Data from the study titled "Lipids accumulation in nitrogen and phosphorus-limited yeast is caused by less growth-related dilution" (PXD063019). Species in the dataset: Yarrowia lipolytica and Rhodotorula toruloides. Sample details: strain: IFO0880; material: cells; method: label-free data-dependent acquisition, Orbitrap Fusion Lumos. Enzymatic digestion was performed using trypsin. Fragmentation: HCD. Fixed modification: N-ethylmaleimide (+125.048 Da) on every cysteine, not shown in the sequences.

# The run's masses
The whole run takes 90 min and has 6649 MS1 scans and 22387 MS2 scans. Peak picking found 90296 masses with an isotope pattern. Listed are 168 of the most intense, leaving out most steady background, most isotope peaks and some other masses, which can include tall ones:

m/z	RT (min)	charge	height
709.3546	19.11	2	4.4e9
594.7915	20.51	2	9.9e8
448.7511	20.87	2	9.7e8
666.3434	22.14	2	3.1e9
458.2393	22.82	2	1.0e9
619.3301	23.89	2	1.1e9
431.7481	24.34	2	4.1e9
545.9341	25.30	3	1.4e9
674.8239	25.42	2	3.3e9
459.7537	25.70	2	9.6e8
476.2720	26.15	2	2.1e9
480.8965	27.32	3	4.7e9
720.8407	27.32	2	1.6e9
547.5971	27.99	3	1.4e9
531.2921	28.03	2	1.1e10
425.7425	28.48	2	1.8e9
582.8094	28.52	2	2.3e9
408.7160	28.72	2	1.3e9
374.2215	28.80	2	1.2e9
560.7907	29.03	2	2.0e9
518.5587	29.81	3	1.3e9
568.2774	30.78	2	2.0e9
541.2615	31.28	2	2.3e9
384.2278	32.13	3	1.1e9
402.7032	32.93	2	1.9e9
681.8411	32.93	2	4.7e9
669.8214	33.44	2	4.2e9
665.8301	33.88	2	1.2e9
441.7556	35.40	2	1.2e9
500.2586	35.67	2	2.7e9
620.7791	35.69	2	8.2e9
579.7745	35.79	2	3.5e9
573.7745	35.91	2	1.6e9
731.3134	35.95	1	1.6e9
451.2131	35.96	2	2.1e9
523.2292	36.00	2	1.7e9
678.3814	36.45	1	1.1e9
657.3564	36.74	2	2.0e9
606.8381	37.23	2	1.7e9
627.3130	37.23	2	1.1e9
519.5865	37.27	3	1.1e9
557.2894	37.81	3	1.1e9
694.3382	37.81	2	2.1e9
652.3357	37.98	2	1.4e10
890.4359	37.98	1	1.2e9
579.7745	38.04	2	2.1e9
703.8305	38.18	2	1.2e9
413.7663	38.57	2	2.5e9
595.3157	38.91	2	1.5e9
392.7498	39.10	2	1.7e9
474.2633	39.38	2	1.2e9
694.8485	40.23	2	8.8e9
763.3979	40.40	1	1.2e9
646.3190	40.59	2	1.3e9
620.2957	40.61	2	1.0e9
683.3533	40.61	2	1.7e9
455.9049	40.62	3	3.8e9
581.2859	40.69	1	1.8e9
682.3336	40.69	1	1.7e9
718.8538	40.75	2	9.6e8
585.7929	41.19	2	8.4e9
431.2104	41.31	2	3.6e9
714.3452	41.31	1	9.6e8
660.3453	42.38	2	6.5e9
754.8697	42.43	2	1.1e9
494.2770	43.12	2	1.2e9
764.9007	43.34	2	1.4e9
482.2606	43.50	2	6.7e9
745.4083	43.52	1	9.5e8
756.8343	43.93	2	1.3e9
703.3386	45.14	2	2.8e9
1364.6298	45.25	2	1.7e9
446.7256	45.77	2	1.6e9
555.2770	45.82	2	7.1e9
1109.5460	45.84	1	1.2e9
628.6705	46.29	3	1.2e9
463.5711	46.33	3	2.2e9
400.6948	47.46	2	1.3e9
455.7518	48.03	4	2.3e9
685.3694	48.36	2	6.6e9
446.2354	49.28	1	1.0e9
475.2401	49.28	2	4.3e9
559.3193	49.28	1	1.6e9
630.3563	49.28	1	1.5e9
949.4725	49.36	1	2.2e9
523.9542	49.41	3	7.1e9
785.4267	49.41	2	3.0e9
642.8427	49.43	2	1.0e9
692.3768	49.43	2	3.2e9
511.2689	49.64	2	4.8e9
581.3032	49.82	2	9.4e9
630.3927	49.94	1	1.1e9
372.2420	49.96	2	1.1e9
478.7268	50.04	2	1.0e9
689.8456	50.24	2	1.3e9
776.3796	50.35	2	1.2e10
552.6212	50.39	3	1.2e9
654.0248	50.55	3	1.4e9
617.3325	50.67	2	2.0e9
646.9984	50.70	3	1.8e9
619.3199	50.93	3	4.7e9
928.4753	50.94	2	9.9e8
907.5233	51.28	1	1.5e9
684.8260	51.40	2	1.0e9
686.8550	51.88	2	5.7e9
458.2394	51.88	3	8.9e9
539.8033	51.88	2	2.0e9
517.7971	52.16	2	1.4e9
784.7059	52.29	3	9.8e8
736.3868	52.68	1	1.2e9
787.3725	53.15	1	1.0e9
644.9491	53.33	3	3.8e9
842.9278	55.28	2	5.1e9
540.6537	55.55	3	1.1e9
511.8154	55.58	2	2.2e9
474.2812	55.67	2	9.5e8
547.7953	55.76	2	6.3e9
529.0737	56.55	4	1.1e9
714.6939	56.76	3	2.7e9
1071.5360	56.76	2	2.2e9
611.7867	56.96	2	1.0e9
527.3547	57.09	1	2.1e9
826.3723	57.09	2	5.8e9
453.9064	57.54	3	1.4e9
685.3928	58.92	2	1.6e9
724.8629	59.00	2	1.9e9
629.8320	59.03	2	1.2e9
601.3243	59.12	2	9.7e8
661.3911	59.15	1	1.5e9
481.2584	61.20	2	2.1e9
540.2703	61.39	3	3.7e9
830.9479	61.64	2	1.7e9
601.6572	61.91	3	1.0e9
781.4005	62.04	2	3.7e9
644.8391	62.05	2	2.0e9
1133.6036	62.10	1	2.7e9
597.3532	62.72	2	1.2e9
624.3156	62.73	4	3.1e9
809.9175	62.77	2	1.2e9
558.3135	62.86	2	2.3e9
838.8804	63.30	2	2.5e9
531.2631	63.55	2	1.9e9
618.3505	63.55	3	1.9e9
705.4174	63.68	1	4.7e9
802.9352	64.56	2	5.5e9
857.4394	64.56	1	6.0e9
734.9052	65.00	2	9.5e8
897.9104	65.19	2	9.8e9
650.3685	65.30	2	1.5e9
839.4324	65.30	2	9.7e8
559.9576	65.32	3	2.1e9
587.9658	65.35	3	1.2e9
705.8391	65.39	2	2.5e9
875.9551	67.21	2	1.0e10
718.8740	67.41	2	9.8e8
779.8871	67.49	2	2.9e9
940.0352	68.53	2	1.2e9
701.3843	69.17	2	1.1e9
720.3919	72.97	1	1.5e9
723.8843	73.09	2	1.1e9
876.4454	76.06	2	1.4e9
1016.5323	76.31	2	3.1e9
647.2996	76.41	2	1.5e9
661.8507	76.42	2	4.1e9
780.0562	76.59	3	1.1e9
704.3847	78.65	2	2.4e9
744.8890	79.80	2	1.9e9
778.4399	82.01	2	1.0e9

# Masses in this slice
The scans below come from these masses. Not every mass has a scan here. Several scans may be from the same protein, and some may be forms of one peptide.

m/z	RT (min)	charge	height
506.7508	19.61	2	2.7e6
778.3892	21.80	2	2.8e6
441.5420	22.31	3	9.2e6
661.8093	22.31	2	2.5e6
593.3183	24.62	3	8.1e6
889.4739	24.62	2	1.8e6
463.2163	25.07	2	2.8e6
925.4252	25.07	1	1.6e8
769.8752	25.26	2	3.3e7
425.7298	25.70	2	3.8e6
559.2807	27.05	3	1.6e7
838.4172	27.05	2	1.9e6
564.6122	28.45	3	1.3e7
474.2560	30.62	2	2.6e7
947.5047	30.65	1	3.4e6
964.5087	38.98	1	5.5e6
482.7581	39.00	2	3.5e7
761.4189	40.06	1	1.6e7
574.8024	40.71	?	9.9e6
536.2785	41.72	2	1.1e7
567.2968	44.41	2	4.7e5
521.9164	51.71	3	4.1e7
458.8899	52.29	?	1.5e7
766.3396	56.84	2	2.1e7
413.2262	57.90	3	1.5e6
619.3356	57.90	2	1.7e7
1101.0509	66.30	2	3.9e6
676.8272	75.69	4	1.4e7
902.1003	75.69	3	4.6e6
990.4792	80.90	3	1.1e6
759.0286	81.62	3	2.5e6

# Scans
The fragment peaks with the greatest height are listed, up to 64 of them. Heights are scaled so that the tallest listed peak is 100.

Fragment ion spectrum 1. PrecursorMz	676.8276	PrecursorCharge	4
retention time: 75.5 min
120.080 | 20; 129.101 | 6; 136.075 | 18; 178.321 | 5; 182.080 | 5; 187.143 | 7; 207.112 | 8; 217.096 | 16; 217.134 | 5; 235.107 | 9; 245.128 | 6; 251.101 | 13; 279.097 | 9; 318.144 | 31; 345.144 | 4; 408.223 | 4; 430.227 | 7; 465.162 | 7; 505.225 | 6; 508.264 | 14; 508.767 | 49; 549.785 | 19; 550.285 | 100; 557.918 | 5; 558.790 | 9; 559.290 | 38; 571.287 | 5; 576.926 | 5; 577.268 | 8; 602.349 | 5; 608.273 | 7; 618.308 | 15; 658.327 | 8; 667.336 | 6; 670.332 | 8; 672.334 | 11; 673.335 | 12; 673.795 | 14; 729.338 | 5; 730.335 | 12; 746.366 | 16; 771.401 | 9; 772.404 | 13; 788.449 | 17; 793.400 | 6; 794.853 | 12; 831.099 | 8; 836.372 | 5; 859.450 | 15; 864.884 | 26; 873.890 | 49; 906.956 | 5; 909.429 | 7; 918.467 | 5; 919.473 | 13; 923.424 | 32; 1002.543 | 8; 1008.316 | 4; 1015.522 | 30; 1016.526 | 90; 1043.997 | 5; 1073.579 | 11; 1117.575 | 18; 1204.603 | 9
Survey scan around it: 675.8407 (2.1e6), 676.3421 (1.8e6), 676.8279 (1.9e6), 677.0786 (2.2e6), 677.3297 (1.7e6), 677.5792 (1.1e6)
Peaks accounted for: {"y4": 505.225, "y5 +L": 618.308, "y6 +Q": 746.366, "y7 +I": 859.450, "y7^2": 430.227, "y10^2 +TGV": 558.790, "b10^2": 608.273, "b11^2 +M": 673.795, "b12^2 +I": 730.335, "b13^2 +E": 794.853, "b15^2 +TG": 873.890, "b16^2 +V": 923.424, "b18^2 +IQ": 1043.997, "y1-H2O": 129.101, "y6-NH3": 729.338, "y10-H2O^2": 549.785, "y10-NH3^2": 550.285, "b14-H2O^2": 836.372, "b15-H2O^2": 864.884, "imm Y": 136.075}
Leading candidate: TREGNDLYHEMIETGVIQLENDK
ID confidence: almost certain
From: ATP synthase subunit beta (RHTO0S_15e02234g, A0A061BL56)

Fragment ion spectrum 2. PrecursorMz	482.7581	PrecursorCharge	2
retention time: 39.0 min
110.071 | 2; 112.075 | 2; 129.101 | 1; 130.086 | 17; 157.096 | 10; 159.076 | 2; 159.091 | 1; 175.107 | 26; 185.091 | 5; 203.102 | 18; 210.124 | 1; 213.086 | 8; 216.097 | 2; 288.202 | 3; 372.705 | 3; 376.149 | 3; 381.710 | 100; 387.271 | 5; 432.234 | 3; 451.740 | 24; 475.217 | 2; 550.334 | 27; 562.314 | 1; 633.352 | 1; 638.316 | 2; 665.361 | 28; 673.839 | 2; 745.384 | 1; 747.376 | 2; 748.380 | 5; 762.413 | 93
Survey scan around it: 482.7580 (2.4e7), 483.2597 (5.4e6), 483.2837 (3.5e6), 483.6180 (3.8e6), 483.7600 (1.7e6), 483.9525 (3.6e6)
Peaks accounted for: {"y2 +LR": 288.202, "y3 +V": 387.271, "y4 +Y": 550.334, "y5 +D": 665.361, "y6 +P": 762.413, "y6^2": 381.710, "y7^2 +T": 432.234, "b2 +TT": 203.102, "y6-NH3": 745.384, "y6-H2O^2": 372.705, "b2-H2O": 185.091, "a2": 175.107, "int(PD)": 213.086, "int(PDY)": 376.149, "int(PDYV)": 475.217}
Leading candidate: TTPDYVLR
ID confidence: almost certain
From: Pseudouridine synthase (AAT19DRAFT_12663, A0A2T0AGX4)

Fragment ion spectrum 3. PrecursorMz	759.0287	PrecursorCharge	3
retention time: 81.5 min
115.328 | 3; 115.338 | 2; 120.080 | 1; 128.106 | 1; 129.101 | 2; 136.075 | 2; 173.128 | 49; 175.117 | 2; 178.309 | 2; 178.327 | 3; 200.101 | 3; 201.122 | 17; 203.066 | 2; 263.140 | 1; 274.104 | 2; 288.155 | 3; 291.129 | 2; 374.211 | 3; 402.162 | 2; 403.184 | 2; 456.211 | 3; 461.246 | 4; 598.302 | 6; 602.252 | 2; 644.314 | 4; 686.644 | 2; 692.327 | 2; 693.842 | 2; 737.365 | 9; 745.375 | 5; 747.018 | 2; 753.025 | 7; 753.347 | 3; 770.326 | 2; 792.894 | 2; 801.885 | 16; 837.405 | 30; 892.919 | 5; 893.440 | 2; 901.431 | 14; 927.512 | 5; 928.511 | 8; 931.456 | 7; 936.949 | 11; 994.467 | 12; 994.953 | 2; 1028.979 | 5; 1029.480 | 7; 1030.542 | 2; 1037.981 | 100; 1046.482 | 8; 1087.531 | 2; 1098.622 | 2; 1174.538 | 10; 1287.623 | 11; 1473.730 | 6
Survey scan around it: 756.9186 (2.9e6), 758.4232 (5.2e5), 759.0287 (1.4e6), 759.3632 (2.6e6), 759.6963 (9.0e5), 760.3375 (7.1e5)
Peaks accounted for: {"y1 +R": 175.117, "y3 +AQ": 374.211, "y4 +S": 461.246, "y5 +H": 598.302, "y6 +F": 745.375, "y7 +W": 931.456, "y8 +D": 1046.482, "y9 +Q": 1174.538, "y10 +I": 1287.623, "y10^2": 644.314, "y11^2 +V": 693.842, "y12 +S": 1473.730, "y12^2": 737.365, "y13^2 +E": 801.885, "y14^2 +A": 837.405, "y15^2 +Q": 901.431, "y16^2 +A": 936.949, "y17^2 +D": 994.467, "y18^2 +S": 1037.981, "y18^3": 692.327, "y19^2 +V": 1087.531, "b2 +TV": 201.122, "b3 +S": 288.155, "b4 +D": 403.184, "y13-H2O^2": 792.894, "y15-NH3^2": 892.919, "y18-H2O^2": 1028.979, "y18-NH3^2": 1029.480, "b5-H2O": 456.211, "a2": 173.128, "parent-H2O^3": 753.025, "parent-NH3^3": 753.347, "int(AQ)": 200.101, "int(SD)": 203.066, "int(SDA)": 274.104, "int(SDAQ)": 402.162, "imm F": 120.080}
Leading candidate: TVSDAQAESVIQDWFHSAQR
ID confidence: almost certain
From: Haloacid dehalogenase (Rt10032_c10g4198, A0A511KIH2)

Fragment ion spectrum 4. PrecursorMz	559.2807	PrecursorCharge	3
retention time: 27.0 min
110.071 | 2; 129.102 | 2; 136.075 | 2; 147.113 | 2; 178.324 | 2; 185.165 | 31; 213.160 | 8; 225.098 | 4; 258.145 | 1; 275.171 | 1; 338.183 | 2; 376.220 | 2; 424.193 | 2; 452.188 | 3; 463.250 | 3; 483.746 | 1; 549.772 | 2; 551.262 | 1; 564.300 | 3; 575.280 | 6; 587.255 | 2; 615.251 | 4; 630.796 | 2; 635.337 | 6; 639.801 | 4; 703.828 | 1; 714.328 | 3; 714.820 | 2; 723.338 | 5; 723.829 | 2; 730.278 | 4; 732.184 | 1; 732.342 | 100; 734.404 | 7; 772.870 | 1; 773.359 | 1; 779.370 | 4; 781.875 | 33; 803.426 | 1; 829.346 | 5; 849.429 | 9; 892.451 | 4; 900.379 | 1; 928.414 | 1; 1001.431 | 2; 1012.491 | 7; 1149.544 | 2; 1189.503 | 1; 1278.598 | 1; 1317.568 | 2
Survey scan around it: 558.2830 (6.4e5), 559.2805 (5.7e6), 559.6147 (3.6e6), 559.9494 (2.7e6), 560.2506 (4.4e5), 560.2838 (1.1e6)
Peaks accounted for: {"y1 +K": 147.113, "y2 +Q": 275.171, "y3 +T": 376.220, "y4 +S": 463.250, "y5 +T": 564.300, "y6 +A": 635.337, "y7 +V": 734.404, "y8 +D": 849.429, "y9 +Y": 1012.491, "y10 +H": 1149.544, "y10^2": 575.280, "y11 +E": 1278.598, "y11^2": 639.801, "y12^2 +Q": 703.828, "y13^2 +G": 732.342, "y14^2 +V": 781.875, "b2 +IV": 213.160, "y1-H2O": 129.102, "y2-NH3": 258.145, "y11-H2O^2": 630.796, "y13-H2O^2": 723.338, "y13-NH3^2": 723.829, "y14-H2O^2": 772.870, "y14-NH3^2": 773.359, "a2": 185.165, "int(GQEH)": 452.188, "imm H": 110.071, "imm Y": 136.075}
Leading candidate: IVGQEHYDVATSTQK
ID confidence: almost certain
From: ATP synthase subunit beta (RHTO0S_15e02234g, A0A061BL56)

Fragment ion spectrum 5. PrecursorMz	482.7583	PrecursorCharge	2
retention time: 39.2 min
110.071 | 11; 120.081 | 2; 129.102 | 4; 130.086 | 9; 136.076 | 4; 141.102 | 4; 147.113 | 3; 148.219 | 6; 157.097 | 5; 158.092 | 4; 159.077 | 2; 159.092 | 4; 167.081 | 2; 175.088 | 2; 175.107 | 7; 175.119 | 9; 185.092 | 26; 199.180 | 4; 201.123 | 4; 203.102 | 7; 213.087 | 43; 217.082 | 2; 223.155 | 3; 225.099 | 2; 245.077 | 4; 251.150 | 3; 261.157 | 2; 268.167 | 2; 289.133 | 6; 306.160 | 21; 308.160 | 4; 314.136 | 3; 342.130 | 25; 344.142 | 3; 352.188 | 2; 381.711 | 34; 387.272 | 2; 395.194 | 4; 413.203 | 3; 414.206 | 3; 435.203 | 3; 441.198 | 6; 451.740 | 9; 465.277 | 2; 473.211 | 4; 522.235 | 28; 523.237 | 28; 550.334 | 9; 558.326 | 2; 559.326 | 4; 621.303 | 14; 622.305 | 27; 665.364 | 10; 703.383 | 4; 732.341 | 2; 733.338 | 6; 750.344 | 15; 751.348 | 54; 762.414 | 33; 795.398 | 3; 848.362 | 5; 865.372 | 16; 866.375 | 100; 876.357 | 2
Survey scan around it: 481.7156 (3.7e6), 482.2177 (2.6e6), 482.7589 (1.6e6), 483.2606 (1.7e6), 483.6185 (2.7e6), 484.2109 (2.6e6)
Same precursor as scan 2 and at about the same time. Shared peaks include scan 2's b2, y3, y4, y5, y6 and y6^2.
Peaks accounted for: {"y1 +R": 175.119, "y3 +VL": 387.272, "y4 +Y": 550.334, "y5 +D": 665.364, "y6 +P": 762.414, "y6^2": 381.711, "b2 +TT": 203.102, "y1-NH3": 158.092, "b2-H2O": 185.092, "a2": 175.107, "int(TPD)": 314.136, "imm Y": 136.076}
Leading candidate: TTPDYVLR
ID confidence: almost certain
From: Pseudouridine synthase (AAT19DRAFT_12663, A0A2T0AGX4)

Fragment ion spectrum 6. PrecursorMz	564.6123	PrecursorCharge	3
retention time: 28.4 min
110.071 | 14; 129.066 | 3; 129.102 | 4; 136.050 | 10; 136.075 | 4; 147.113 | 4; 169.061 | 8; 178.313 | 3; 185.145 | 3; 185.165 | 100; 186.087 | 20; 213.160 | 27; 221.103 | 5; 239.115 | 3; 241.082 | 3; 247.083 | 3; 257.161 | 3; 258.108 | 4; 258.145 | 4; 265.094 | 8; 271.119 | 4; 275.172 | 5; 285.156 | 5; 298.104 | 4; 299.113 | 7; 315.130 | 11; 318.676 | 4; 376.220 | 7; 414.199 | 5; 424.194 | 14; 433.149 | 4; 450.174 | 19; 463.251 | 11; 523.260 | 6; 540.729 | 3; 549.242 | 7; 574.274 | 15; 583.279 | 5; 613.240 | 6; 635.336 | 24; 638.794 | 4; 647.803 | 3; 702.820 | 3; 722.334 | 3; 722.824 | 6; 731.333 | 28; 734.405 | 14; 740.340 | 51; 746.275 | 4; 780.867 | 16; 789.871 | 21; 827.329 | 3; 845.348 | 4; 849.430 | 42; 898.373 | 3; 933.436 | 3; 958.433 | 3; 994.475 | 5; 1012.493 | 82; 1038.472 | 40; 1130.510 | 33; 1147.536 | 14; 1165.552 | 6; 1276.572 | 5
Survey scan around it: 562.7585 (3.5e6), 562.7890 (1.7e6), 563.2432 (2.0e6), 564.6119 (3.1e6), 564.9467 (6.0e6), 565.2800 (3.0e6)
Relative to scan 4, this peptide measures about 15.99 Da heavier. Shared peaks include that scan's y1, y2, y3, y4, y6, y7, y8 and y9. Moved by the same mass, divided by the ion's charge: scan 4's y10 to 1165.552, y10^2 to 583.279, y11^2 to 647.803, y13^2 to 740.340, y14^2 to 789.871.
Peaks accounted for: {"y1 +K": 147.113, "y2 +Q": 275.172, "y3 +T": 376.220, "y4 +S": 463.251, "y6 +AT": 635.336, "y7 +V": 734.405, "y8 +D": 849.430, "y9 +Y": 1012.493, "y10 +H[Oxidation]": 1165.552, "y10^2": 583.279, "y11^2 +E": 647.803, "y13^2 +GQ": 740.340, "y14^2 +V": 789.871, "b2 +IV": 213.160, "b8": 958.433, "y1-H2O": 129.102, "y2-H2O": 257.161, "y2-NH3": 258.145, "y9-H2O": 994.475, "y10-H2O": 1147.536, "y10-H2O^2": 574.274, "y11-H2O": 1276.572, "y11-H2O^2": 638.794, "y12-H2O^2": 702.820, "y13-H2O^2": 731.333, "y14-H2O^2": 780.867, "a2": 185.165, "int(GQ)": 186.087, "int(QE)": 258.108, "int(VGQ)": 285.156, "int(GQE)": 315.130, "int(VGQE)": 414.199, "imm H": 110.071, "imm Y": 136.075}
Leading candidate: IVGQEH[Oxidation]YDVATSTQK
ID confidence: highly likely
From: ATP synthase subunit beta (RHTO0S_15e02234g, A0A061BL56)

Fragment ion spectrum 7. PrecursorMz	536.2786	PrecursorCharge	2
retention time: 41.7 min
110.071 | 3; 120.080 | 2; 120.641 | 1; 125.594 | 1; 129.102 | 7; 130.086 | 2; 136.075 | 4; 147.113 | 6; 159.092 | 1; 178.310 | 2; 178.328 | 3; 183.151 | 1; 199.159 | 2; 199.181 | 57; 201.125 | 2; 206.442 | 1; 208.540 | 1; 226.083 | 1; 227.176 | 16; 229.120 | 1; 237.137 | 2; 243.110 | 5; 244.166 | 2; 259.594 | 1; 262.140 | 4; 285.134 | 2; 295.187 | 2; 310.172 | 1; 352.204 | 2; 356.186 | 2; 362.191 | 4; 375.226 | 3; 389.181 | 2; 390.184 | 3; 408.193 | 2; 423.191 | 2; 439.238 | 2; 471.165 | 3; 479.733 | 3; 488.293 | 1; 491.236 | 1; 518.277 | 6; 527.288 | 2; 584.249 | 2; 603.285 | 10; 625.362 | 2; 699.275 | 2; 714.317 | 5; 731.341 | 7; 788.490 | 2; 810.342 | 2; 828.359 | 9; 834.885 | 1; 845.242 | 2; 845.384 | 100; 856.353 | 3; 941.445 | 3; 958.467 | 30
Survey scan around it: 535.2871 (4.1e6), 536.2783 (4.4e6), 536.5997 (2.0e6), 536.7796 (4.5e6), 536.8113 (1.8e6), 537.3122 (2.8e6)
Peaks accounted for: {"y1 +K": 147.113, "y2 +D": 262.140, "y3 +L": 375.226, "y4 +C": 603.285, "y5 +Q": 731.341, "y6 +N": 845.384, "y6^2": 423.191, "y7 +I": 958.467, "y7^2": 479.733, "b2 +II": 227.176, "y1-H2O": 129.102, "y1-NH3": 130.086, "y5-NH3": 714.317, "y6-NH3": 828.359, "y7-NH3": 941.445, "a2": 199.181, "int(LD-CO)": 201.125, "int(LD)": 229.120, "int(NQ)": 243.110, "int(NQC)": 471.165, "int(INQC)": 584.249}
Leading candidate: IINQCLDK
ID confidence: almost certain
From: BY PROTMAP: gi|472588267|gb|EMS25739.1| NADH dehydrogenase (Ubiquinone) Fe-S protein 2 [Rhodosporidium toruloides NP11] gi|647396053|emb|CDR38075.1| RHTO0S03e03004g1_1 [Rhodosporidium toruloides] (FGENESH: predicted gene_8.153, A0A0K3CIH4)

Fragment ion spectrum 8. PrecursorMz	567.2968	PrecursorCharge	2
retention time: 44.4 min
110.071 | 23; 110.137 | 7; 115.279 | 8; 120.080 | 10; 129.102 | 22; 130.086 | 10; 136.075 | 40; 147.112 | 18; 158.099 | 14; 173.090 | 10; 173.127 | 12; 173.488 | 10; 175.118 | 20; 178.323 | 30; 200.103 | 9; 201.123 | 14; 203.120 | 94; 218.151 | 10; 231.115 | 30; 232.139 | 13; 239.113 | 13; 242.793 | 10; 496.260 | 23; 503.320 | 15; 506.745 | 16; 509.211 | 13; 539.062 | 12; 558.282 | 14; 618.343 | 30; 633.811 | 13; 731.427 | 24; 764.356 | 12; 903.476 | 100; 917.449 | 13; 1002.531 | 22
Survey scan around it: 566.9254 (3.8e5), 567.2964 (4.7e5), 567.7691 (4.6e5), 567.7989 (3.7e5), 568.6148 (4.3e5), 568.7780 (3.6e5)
Peaks accounted for: {"y1 +K": 147.112, "y2 +A": 218.151, "y5 +SVV": 503.320, "y6 +D": 618.343, "y7 +I": 731.427, "y9 +GD": 903.476, "b2 +MV": 231.115, "y1-H2O": 129.102, "y1-NH3": 130.086, "y2-NH3": 201.123, "a2": 203.120}
Leading candidate: MVGDIDSVVAK
ID confidence: almost certain
From: ATP synthase subunit beta (RHTO0S_15e02234g, A0A061BL56)

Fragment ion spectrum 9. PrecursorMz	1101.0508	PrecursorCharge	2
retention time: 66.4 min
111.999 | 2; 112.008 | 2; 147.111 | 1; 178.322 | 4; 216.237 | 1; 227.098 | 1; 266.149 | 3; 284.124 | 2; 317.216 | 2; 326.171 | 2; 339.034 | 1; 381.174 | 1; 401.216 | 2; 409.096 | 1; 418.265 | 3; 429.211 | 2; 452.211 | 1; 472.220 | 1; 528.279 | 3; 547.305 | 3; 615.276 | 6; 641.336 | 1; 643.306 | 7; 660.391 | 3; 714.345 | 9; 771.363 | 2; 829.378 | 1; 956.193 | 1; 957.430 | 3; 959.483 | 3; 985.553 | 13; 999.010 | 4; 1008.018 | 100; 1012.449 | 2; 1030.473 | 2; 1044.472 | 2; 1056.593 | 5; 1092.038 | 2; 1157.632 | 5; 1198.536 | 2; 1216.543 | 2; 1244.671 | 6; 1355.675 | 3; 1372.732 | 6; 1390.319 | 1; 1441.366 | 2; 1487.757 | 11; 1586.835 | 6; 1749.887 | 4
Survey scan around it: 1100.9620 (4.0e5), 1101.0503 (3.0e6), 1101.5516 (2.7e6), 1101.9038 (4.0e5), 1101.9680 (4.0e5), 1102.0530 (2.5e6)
Peaks accounted for: {"y1 +K": 147.111, "y3 +GI": 317.216, "y4 +T": 418.265, "y5 +E": 547.305, "y6 +L": 660.391, "y9 +PEV": 985.553, "y10 +A": 1056.593, "y11 +T": 1157.632, "y12 +S": 1244.671, "y13 +Q": 1372.732, "y14 +D": 1487.757, "y15 +V": 1586.835, "y16 +Y": 1749.887, "y18^2 +PA": 959.483, "y19^2 +P": 1008.018, "b3 +ADP": 284.124, "b4 +P": 381.174, "b5 +A": 452.211, "b6 +Y": 615.276, "b7 +V": 714.345, "b8 +D": 829.378, "b9 +Q": 957.430, "b10 +S": 1044.472, "b12 +TA": 1216.543, "y19-H2O^2": 999.010, "b12-H2O": 1198.536, "parent-H2O^2": 1092.038, "int(PPA)": 266.149, "int(PEV)": 326.171, "int(PPAY)": 429.211, "int(PPAYV)": 528.279, "int(PPAYVD)": 643.306}
Leading candidate: ADPPAYVDQSTAPEVLETGIK
ID confidence: almost certain
From: ATP synthase subunit beta (RHTO0S_15e02234g, A0A061BL56)

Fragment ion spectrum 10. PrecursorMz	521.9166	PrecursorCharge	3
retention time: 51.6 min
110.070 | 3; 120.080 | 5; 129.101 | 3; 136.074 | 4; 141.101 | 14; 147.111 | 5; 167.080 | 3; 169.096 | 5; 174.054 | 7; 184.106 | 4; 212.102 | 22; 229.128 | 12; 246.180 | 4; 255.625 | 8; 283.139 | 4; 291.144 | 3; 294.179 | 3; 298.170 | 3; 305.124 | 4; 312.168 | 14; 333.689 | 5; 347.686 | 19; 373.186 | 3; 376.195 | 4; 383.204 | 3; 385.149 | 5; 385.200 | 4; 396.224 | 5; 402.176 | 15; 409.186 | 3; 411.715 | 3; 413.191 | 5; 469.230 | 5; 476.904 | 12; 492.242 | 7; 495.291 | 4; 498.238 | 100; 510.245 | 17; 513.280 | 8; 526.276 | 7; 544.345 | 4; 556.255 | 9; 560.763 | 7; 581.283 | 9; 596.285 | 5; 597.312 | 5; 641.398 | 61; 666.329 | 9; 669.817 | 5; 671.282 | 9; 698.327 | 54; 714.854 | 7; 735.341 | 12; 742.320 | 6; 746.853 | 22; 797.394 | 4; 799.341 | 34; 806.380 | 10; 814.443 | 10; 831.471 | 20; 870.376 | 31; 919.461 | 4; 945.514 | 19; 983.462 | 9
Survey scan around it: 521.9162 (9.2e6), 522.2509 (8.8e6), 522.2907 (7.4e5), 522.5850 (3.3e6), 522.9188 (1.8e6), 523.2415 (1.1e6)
Peaks accounted for: {"y3 +M[Oxidation]SR": 409.186, "y4 +F": 556.255, "y5 +D": 671.282, "y6 +A": 742.320, "y7 +G": 799.341, "y8 +A": 870.376, "y9 +L": 983.462, "y10^2 +H": 560.763, "y11^2 +A": 596.285, "y12^2 +F": 669.817, "y13^2 +G": 698.327, "y14^2 +P": 746.853, "y14^3": 498.238, "b2 +AP": 169.096, "b4 +GF": 373.186, "b6 +AH": 581.283, "b6^2": 291.144, "b7^2 +L": 347.686, "b8^2 +A": 383.204, "b9^2 +G": 411.715, "y7-CH4SO": 735.341, "y8-CH4SO": 806.380, "y9-CH4SO": 919.461, "y13-CH4SO^2": 666.329, "y14-CH4SO^2": 714.854, "a2": 141.101, "int(GFAH)": 413.191, "int(PGFAH)": 510.245, "imm H": 110.070, "imm F": 120.080}
Leading candidate: APGFAHLAGADFM[Oxidation]SR
ID confidence: almost certain
From: BY PROTMAP: gi|472588267|gb|EMS25739.1| NADH dehydrogenase (Ubiquinone) Fe-S protein 2 [Rhodosporidium toruloides NP11] gi|647396053|emb|CDR38075.1| RHTO0S03e03004g1_1 [Rhodosporidium toruloides] (FGENESH: predicted gene_8.153, A0A0K3CIH4)

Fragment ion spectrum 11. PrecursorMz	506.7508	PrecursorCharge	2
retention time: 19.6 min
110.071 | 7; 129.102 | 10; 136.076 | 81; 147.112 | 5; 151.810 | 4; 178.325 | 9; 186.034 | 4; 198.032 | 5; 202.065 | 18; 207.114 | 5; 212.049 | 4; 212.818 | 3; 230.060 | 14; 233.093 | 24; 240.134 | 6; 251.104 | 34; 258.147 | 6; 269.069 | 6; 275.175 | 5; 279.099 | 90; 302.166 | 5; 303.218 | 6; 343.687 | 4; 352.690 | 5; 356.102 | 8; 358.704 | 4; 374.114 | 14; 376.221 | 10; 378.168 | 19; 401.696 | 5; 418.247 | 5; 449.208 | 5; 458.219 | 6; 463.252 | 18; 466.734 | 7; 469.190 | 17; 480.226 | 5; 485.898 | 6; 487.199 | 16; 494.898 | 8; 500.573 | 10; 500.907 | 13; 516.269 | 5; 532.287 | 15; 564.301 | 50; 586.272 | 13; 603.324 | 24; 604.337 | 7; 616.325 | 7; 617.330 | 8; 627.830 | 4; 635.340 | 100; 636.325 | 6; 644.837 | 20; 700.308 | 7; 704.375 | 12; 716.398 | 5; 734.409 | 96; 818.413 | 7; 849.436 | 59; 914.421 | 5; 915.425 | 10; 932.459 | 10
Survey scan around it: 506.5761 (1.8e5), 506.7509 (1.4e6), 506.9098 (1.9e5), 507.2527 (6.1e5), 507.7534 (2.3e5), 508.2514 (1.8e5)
Against scan 4, the neutral mass is about 663.33 Da lighter. Recurring here: scan 4's y1, y2, y3, y4, y5, y6, y7 and y8.
Peaks accounted for: {"y1 +K": 147.112, "y2 +Q": 275.175, "y3 +T": 376.221, "y4 +S": 463.252, "y5 +T": 564.301, "y6 +A": 635.340, "y7 +V": 734.409, "y8 +D": 849.436, "b2 +YD": 279.099, "b3 +V": 378.168, "b4 +A": 449.208, "y1-H2O": 129.102, "y2-NH3": 258.147, "y6-H2O": 617.330, "y7-H2O": 716.398, "y7-H2O^2": 358.704, "a2": 251.104, "imm Y": 136.076}
Leading candidate: YDVATSTQK
ID confidence: almost certain
From: ATP synthase subunit beta (RHTO0S_15e02234g, A0A061BL56)

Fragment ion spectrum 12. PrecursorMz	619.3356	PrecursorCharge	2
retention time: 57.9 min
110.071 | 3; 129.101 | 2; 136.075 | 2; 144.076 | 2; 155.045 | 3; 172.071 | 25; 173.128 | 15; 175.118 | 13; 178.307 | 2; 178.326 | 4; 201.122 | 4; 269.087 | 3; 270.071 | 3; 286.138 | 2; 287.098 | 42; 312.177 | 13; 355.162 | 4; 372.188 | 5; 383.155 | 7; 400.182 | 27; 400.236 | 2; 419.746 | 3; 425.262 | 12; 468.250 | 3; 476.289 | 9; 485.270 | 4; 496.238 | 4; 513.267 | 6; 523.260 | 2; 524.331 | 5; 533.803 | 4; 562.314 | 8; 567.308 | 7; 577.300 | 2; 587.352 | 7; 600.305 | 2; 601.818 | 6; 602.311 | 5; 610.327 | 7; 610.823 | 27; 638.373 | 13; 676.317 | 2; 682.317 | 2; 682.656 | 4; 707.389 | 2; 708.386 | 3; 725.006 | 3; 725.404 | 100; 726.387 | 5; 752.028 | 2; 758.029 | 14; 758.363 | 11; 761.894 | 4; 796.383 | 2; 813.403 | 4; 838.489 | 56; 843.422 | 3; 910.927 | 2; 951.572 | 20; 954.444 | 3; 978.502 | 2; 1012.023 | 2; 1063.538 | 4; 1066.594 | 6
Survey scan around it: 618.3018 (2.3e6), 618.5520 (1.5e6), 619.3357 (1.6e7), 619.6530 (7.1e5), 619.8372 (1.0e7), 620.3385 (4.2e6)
Peaks accounted for: {"y1 +R": 175.118, "y2 +H": 312.177, "y3 +L": 425.262, "y4 +V": 524.331, "y5 +N": 638.373, "y6 +S": 725.404, "y7 +I": 838.489, "y7^2": 419.746, "y8 +L": 951.572, "y8^2": 476.289, "y9 +D": 1066.594, "y9^2": 533.803, "y10^2 +G": 562.314, "b2 +NG": 172.071, "b3 +D": 287.098, "b4 +L": 400.182, "b5 +I": 513.267, "b8 +SNV": 813.403, "y6-H2O": 707.389, "b2-NH3": 155.045, "b3-H2O": 269.087, "b3-NH3": 270.071, "b4-NH3": 383.155, "b5-NH3": 496.238, "b8-NH3": 796.383, "a2": 144.076, "a4": 372.188, "a5": 485.270, "parent-H2O^2": 610.327, "parent-NH3^2": 610.823, "int(IS-CO)": 173.128, "int(IS)": 201.122, "int(GDL)": 286.138, "imm H": 110.071}
Leading candidate: NGDLISNVLHR
ID confidence: almost certain
From: Pseudouridine synthase (AAT19DRAFT_12663, A0A2T0AGX4)

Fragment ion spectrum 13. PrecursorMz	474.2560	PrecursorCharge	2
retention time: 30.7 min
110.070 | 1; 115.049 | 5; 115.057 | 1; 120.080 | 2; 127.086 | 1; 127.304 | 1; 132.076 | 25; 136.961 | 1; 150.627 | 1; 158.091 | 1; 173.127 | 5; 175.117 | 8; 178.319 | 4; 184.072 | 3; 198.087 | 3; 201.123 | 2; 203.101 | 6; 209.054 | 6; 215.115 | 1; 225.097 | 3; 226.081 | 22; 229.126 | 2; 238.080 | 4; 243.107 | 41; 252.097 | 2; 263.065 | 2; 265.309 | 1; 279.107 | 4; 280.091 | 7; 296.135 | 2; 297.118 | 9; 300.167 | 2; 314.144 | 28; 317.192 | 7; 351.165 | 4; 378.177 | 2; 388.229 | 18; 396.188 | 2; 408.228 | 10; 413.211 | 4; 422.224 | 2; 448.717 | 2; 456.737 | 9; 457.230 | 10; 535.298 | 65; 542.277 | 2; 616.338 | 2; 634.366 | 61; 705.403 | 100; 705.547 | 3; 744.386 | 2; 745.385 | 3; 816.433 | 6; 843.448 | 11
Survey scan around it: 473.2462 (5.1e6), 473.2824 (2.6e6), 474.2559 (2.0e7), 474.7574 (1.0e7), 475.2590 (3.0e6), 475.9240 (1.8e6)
Peaks accounted for: {"y1 +R": 175.117, "y3 +AA": 317.192, "y4 +A": 388.229, "y5 +F": 535.298, "y6 +V": 634.366, "y7 +A": 705.403, "b2 +NQ": 243.107, "b3 +A": 314.144, "b4 +V": 413.211, "y1-NH3": 158.091, "y2-NH3": 229.126, "y3-NH3": 300.167, "y8-NH3": 816.433, "b2-H2O": 225.097, "b2-NH3": 226.081, "b3-H2O": 296.135, "b3-NH3": 297.118, "b4-NH3": 396.188, "b5-H2O": 542.277, "a2": 215.115, "imm F": 120.080}
Leading candidate: NQAVFAAAR
ID confidence: almost certain
From: ATP synthase subunit beta (RHTO0S_15e02234g, A0A061BL56)

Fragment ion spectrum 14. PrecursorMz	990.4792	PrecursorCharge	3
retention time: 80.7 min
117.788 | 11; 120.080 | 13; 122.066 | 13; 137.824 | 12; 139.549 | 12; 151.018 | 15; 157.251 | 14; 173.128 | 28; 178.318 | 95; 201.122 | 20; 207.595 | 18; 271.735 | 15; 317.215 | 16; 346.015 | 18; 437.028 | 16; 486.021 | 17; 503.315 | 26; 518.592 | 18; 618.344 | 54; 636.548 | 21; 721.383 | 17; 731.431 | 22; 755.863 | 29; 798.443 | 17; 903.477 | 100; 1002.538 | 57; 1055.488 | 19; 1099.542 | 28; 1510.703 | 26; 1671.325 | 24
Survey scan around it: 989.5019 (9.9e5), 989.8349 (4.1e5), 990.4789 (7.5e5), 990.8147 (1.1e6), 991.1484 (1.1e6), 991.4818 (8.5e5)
Against scan 8, the neutral mass is about 1835.84 Da heavier. Recurring here: scan 8's y5, y6, y7 and y9.
Peaks accounted for: {"y3 +VAK": 317.215, "y5 +SV": 503.315, "y6 +D": 618.344, "y7 +I": 731.431, "y9 +GD": 903.477, "y10 +V": 1002.538, "b2 +SI": 201.122, "b10": 1099.542, "b14": 1510.703, "b14^2": 755.863, "a2": 173.128, "imm F": 120.080}
Leading candidate: SILAGEYDHLPENAFYM[Oxidation]VGDIDSVVAK
ID confidence: highly likely
From: ATP synthase subunit beta (RHTO0S_15e02234g, A0A061BL56)

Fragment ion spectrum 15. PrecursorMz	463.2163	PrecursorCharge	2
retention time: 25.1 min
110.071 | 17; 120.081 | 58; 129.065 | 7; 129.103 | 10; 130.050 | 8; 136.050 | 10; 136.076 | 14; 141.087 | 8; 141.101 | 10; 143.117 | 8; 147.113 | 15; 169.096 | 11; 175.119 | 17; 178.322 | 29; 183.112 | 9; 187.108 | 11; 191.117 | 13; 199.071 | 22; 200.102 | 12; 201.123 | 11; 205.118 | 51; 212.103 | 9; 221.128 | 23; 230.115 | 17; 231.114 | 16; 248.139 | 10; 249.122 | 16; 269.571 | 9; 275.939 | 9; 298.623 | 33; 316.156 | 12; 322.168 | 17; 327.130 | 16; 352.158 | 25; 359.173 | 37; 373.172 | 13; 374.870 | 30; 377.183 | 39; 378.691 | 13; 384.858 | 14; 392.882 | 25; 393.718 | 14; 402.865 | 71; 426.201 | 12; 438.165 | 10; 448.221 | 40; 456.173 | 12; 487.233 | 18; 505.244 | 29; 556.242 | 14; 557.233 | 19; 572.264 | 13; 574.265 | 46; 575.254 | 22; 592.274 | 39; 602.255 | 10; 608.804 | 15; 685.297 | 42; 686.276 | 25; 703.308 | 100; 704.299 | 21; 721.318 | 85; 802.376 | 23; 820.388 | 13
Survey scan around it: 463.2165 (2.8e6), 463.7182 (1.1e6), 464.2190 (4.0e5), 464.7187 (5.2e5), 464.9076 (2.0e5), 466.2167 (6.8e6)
Peaks accounted for: {"y2 +VS": 205.118, "b2 +FT": 249.122, "b3 +Q": 377.183, "b4 +A": 448.221, "b5 +G": 505.244, "b6 +S": 592.274, "b7 +E": 721.318, "b8 +V": 820.388, "y2-H2O": 187.108, "b2-H2O": 231.114, "b3-H2O": 359.173, "b5-H2O": 487.233, "b6-H2O": 574.265, "b6-NH3": 575.254, "b7-H2O": 703.308, "b8-H2O": 802.376, "a2": 221.128, "int(AG)": 129.065, "int(QA)": 200.102, "int(TQ-H2O)": 212.103, "int(TQ)": 230.115, "int(GSEV)": 373.172, "imm F": 120.081}
Leading candidate: FTQAGSEVS
ID confidence: almost certain
From: ATP synthase subunit beta (RHTO0S_15e02234g, A0A061BL56)

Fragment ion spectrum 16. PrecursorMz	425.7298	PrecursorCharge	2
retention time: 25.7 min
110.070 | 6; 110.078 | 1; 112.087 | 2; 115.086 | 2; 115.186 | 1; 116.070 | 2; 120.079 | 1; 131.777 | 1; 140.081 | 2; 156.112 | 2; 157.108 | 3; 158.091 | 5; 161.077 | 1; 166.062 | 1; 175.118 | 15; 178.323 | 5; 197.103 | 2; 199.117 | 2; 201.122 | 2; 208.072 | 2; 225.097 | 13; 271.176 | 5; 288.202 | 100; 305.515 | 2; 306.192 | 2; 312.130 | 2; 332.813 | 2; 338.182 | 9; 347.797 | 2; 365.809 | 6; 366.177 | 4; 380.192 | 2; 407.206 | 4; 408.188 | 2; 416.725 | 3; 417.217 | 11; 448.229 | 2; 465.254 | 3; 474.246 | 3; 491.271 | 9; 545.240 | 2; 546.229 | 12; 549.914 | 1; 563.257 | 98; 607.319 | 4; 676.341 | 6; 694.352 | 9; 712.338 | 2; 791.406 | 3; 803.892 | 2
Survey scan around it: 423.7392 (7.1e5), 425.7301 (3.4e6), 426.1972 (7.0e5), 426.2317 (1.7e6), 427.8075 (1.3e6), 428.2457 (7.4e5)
Peaks accounted for: {"y1 +R": 175.118, "y2 +L": 288.202, "y5 +FGD": 607.319, "y6 +S": 694.352, "b4": 448.229, "b5 +D": 563.257, "b6 +L": 676.341, "y1-H2O": 157.108, "y1-NH3": 158.091, "y2-NH3": 271.176, "b5-NH3": 546.229, "parent-H2O^2": 416.725, "parent-NH3^2": 417.217, "imm R-NH3": 112.087, "imm F": 120.079}
Leading candidate: RSFGDLR
ID confidence: highly likely
From: Calcipressin-domain containing protein (AAT19DRAFT_10109, A0A2S9ZZT6)

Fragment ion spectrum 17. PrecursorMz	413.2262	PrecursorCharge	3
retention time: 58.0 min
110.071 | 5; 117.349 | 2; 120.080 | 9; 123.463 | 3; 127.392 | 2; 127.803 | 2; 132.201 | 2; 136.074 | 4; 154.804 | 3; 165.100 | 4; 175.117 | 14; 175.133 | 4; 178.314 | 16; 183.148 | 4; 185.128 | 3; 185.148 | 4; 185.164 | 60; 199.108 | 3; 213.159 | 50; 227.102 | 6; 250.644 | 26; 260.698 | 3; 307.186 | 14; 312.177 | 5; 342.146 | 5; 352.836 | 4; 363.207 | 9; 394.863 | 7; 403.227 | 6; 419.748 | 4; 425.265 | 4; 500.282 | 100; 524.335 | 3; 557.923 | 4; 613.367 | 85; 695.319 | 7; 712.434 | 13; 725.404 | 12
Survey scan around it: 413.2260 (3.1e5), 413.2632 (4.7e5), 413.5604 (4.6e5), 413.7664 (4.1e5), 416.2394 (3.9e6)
The same neutral mass as scan 12, in a different charge state and at about the same time. Shared peaks include that scan's y1, y2, y3, y4, y6 and y7^2.
Peaks accounted for: {"y1 +R": 175.117, "y2 +H": 312.177, "y3 +L": 425.265, "y4 +V": 524.335, "y6 +SN": 725.404, "y6^2": 363.207, "y7^2 +I": 419.748, "imm H": 110.071}
Leading candidate: NGDLISNVLHR
ID confidence: highly likely
From: Pseudouridine synthase (AAT19DRAFT_12663, A0A2T0AGX4)
Probably co-isolated: IVLPLDR, 2+, precursor 413.26. Ions: b2 213.159, y3 403.227, y4 500.282, y5 613.367, y6 712.434

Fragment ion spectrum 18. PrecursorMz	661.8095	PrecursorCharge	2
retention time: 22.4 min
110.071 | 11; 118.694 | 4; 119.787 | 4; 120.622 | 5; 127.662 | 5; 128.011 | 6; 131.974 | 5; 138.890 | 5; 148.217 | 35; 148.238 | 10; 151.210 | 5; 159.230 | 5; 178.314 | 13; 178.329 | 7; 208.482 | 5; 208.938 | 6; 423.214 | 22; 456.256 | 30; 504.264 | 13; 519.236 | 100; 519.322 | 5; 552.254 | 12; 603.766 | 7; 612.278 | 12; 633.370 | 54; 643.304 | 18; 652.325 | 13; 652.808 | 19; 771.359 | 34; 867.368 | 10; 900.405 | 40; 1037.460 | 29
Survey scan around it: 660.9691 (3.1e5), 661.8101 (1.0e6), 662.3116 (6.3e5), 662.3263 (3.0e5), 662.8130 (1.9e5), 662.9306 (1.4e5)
Peaks accounted for: {"y4": 456.256, "y7 +GEE": 771.359, "y8 +E": 900.405, "y9 +H": 1037.460, "y9^2": 519.236, "y10^2 +W": 612.278, "b3 +VWH": 423.214, "b4 +E": 552.254, "b7 +GEE": 867.368, "y10-NH3^2": 603.766, "parent-H2O^2": 652.808, "imm H": 110.071}
Leading candidate: VWHEGEEPPSR
ID confidence: almost certain
From: Calcipressin-domain containing protein (AAT19DRAFT_10109, A0A2S9ZZT6)

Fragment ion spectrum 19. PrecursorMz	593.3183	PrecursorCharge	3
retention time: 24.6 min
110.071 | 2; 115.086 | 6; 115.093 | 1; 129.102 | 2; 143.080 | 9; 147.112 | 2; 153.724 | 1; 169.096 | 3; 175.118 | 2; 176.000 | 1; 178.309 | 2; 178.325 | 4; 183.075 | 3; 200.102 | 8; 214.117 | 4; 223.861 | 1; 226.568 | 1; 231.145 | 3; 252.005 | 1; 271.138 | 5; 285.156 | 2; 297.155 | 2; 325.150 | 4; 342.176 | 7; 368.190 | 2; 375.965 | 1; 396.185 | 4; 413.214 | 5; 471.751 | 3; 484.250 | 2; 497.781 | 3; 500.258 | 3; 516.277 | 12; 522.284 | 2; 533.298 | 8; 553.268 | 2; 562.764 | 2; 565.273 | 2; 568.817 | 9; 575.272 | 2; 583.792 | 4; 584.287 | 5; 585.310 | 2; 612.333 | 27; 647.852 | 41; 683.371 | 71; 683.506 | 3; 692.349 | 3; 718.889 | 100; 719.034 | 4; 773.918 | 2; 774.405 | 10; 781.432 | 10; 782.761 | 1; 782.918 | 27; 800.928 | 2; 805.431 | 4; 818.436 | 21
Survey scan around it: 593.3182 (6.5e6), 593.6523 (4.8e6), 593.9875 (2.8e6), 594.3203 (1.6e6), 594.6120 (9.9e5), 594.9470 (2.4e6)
Peaks accounted for: {"y1 +R": 175.118, "y8": 781.432, "y10^2 +GR": 497.781, "y11^2 +A": 533.298, "y12^2 +A": 568.817, "y13^2 +S": 612.333, "y14^2 +A": 647.852, "y15^2 +A": 683.371, "y16^2 +A": 718.889, "y17^2 +Q": 782.918, "y17^3": 522.284, "y18^2 +A": 818.436, "b2 +AA": 143.080, "b3 +A": 214.117, "b4 +Q": 342.176, "b5 +A": 413.214, "b6 +A": 484.250, "y17-NH3^2": 774.405, "b4-NH3": 325.150, "b5-NH3": 396.185, "a2": 115.086, "int(PA)": 169.096, "int(AQ)": 200.102, "int(AAQ)": 271.138, "int(GQV)": 285.156}
Leading candidate: AAAQAAASAAGRPAPGQVGR
ID confidence: almost certain
From: Transcription elongation factor Eaf N-terminal domain-containing protein (FGENESH: predicted gene_11.10, A0A0K3CL18)

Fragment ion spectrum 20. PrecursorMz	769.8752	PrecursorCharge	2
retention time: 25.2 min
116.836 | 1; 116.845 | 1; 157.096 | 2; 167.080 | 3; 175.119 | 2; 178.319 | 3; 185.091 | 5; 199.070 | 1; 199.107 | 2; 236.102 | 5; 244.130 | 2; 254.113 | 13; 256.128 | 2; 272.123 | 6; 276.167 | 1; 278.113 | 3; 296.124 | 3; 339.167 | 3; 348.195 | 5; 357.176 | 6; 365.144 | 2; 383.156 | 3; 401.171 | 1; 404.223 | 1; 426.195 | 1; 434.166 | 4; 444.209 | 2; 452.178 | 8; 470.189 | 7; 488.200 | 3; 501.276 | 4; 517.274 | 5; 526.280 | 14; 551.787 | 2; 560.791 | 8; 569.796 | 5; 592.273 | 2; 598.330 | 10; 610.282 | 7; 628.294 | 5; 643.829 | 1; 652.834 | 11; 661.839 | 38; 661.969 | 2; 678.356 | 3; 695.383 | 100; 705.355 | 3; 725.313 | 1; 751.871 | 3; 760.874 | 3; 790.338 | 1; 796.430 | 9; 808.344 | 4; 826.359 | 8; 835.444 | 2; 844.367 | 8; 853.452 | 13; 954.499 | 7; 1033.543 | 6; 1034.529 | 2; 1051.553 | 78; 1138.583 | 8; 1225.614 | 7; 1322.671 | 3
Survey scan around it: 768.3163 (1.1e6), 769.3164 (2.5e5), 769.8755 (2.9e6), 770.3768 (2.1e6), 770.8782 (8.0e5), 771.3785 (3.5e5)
Peaks accounted for: {"y1 +R": 175.119, "y2 +T": 276.167, "y4 +GA": 404.223, "y5 +P": 501.276, "y6 +P": 598.330, "y7 +P": 695.383, "y8 +T": 796.430, "y9 +G": 853.452, "y10 +T": 954.499, "y11 +P": 1051.553, "y11^2": 526.280, "y12 +S": 1138.583, "y12^2": 569.796, "y13 +S": 1225.614, "y14 +P": 1322.671, "y14^2": 661.839, "y15^2 +S": 705.355, "b4": 401.171, "b5 +S": 488.200, "b9": 844.367, "y7-NH3": 678.356, "y9-H2O": 835.444, "y11-H2O": 1033.543, "y11-NH3": 1034.529, "y11-H2O^2": 517.274, "y12-H2O^2": 560.791, "y14-H2O^2": 652.834, "b2-H2O": 199.070, "b3-H2O": 296.124, "b4-H2O": 383.156, "b5-H2O": 470.189, "b8-H2O": 725.313, "b9-H2O": 826.359, "parent-H2O^2": 760.874, "int(SP-CO)": 157.096, "int(SP-H2O)": 167.080, "int(SP)": 185.091, "int(PT)": 199.107, "int(SPS-H2O)": 254.113, "int(PTG)": 256.128, "int(SPS)": 272.123, "int(PTGT)": 357.176}
Leading candidate: ESPSSPTGTPPPGATR
ID confidence: almost certain
From: Calcipressin-domain containing protein (AAT19DRAFT_10109, A0A2S9ZZT6)

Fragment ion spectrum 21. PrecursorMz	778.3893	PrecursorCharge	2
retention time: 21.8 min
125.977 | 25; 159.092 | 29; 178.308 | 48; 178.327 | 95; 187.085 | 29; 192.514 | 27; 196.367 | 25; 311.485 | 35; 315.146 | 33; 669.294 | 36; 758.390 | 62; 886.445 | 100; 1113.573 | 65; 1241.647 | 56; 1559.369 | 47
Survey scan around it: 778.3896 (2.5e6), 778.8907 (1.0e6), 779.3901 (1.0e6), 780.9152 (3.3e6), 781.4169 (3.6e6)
Peaks accounted for: {"y6": 758.390, "y7 +Q": 886.445, "y9 +QV": 1113.573, "y10 +Q": 1241.647, "b2 +WQ": 315.146, "imm W": 159.092}
Leading candidate: WQQQVQAQQQQR
ID confidence: highly likely
From: Transcription elongation factor Eaf N-terminal domain-containing protein (FGENESH: predicted gene_11.10, A0A0K3CL18)

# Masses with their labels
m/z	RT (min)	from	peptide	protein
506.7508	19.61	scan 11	YDVATSTQK	ATP synthase subunit beta (A0A061BL56)
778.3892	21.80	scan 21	WQQQVQAQQQQR	Transcription elongation factor Eaf N-terminal domain-containing protein (A0A0K3CL18)
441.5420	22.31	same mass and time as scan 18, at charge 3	VWHEGEEPPSR	Calcipressin-domain containing protein (A0A2S9ZZT6)
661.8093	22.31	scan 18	VWHEGEEPPSR	Calcipressin-domain containing protein (A0A2S9ZZT6)
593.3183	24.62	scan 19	AAAQAAASAAGRPAPGQVGR	Transcription elongation factor Eaf N-terminal domain-containing protein (A0A0K3CL18)
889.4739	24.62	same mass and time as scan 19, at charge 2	AAAQAAASAAGRPAPGQVGR	Transcription elongation factor Eaf N-terminal domain-containing protein (A0A0K3CL18)
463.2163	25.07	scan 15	FTQAGSEVS	ATP synthase subunit beta (A0A061BL56)
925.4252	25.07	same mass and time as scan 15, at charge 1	FTQAGSEVS	ATP synthase subunit beta (A0A061BL56)
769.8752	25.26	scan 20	ESPSSPTGTPPPGATR	Calcipressin-domain containing protein (A0A2S9ZZT6)
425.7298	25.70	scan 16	RSFGDLR	Calcipressin-domain containing protein (A0A2S9ZZT6)
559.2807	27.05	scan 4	IVGQEHYDVATSTQK	ATP synthase subunit beta (A0A061BL56)
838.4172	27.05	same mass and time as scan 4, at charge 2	IVGQEHYDVATSTQK	ATP synthase subunit beta (A0A061BL56)
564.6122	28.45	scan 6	IVGQEH[Oxidation]YDVATSTQK	ATP synthase subunit beta (A0A061BL56)
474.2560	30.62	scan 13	NQAVFAAAR	ATP synthase subunit beta (A0A061BL56)
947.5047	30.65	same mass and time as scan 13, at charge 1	NQAVFAAAR	ATP synthase subunit beta (A0A061BL56)
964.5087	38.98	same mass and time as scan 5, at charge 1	TTPDYVLR	Pseudouridine synthase (A0A2T0AGX4)
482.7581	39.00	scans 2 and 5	TTPDYVLR	Pseudouridine synthase (A0A2T0AGX4)
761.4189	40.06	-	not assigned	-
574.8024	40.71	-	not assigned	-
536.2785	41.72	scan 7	IINQCLDK	BY PROTMAP: gi|472588267|gb|EMS25739.1| NADH dehydrogenase (Ubiquinone) Fe-S protein 2 [Rhodosporidium toruloides NP11] gi|647396053|emb|CDR38075.1| RHTO0S03e03004g1_1 [Rhodosporidium toruloides] (A0A0K3CIH4)
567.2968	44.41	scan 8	MVGDIDSVVAK	ATP synthase subunit beta (A0A061BL56)
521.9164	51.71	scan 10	APGFAHLAGADFM[Oxidation]SR	BY PROTMAP: gi|472588267|gb|EMS25739.1| NADH dehydrogenase (Ubiquinone) Fe-S protein 2 [Rhodosporidium toruloides NP11] gi|647396053|emb|CDR38075.1| RHTO0S03e03004g1_1 [Rhodosporidium toruloides] (A0A0K3CIH4)
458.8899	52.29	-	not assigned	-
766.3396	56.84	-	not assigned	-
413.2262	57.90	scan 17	NGDLISNVLHR	Pseudouridine synthase (A0A2T0AGX4)
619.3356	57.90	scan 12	NGDLISNVLHR	Pseudouridine synthase (A0A2T0AGX4)
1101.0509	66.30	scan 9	ADPPAYVDQSTAPEVLETGIK	ATP synthase subunit beta (A0A061BL56)
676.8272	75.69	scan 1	TREGNDLYHEMIETGVIQLENDK	ATP synthase subunit beta (A0A061BL56)
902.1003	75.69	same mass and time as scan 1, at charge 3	TREGNDLYHEMIETGVIQLENDK	ATP synthase subunit beta (A0A061BL56)
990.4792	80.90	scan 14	SILAGEYDHLPENAFYM[Oxidation]VGDIDSVVAK	ATP synthase subunit beta (A0A061BL56)
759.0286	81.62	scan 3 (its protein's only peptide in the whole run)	TVSDAQAESVIQDWFHSAQR	Haloacid dehalogenase (A0A511KIH2) (rests on one peptide)

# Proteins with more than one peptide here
- Scans 1, 4, 6, 8, 9, 11, 13, 14 and 15: 8 peptides of ATP synthase subunit beta (RHTO0S_15e02234g, A0A061BL56). These scans cover residues 21-29, 176-196, 248-270, 319-327, 420-434 and 501-527 of its 539 residues.
- Scans 2, 5, 12 and 17: 2 peptides of Pseudouridine synthase (AAT19DRAFT_12663, A0A2T0AGX4). These scans cover residues 105-123 of its 540 residues.
- Scans 7 and 10: 2 peptides of BY PROTMAP: gi|472588267|gb|EMS25739.1| NADH dehydrogenase (Ubiquinone) Fe-S protein 2 [Rhodosporidium toruloides NP11] gi|647396053|emb|CDR38075.1| RHTO0S03e03004g1_1 [Rhodosporidium toruloides] (FGENESH: predicted gene_8.153, A0A0K3CIH4). These scans cover residues 353-360 and 436-450 of its 473 residues.
- Scans 16, 18 and 20: 3 peptides of Calcipressin-domain containing protein (AAT19DRAFT_10109, A0A2S9ZZT6). These scans cover residues 83-93, 202-217 and 233-239 of its 268 residues.
- Scans 19 and 21: 2 peptides of Transcription elongation factor Eaf N-terminal domain-containing protein (FGENESH: predicted gene_11.10, A0A0K3CL18). These scans cover residues 521-552 of its 583 residues.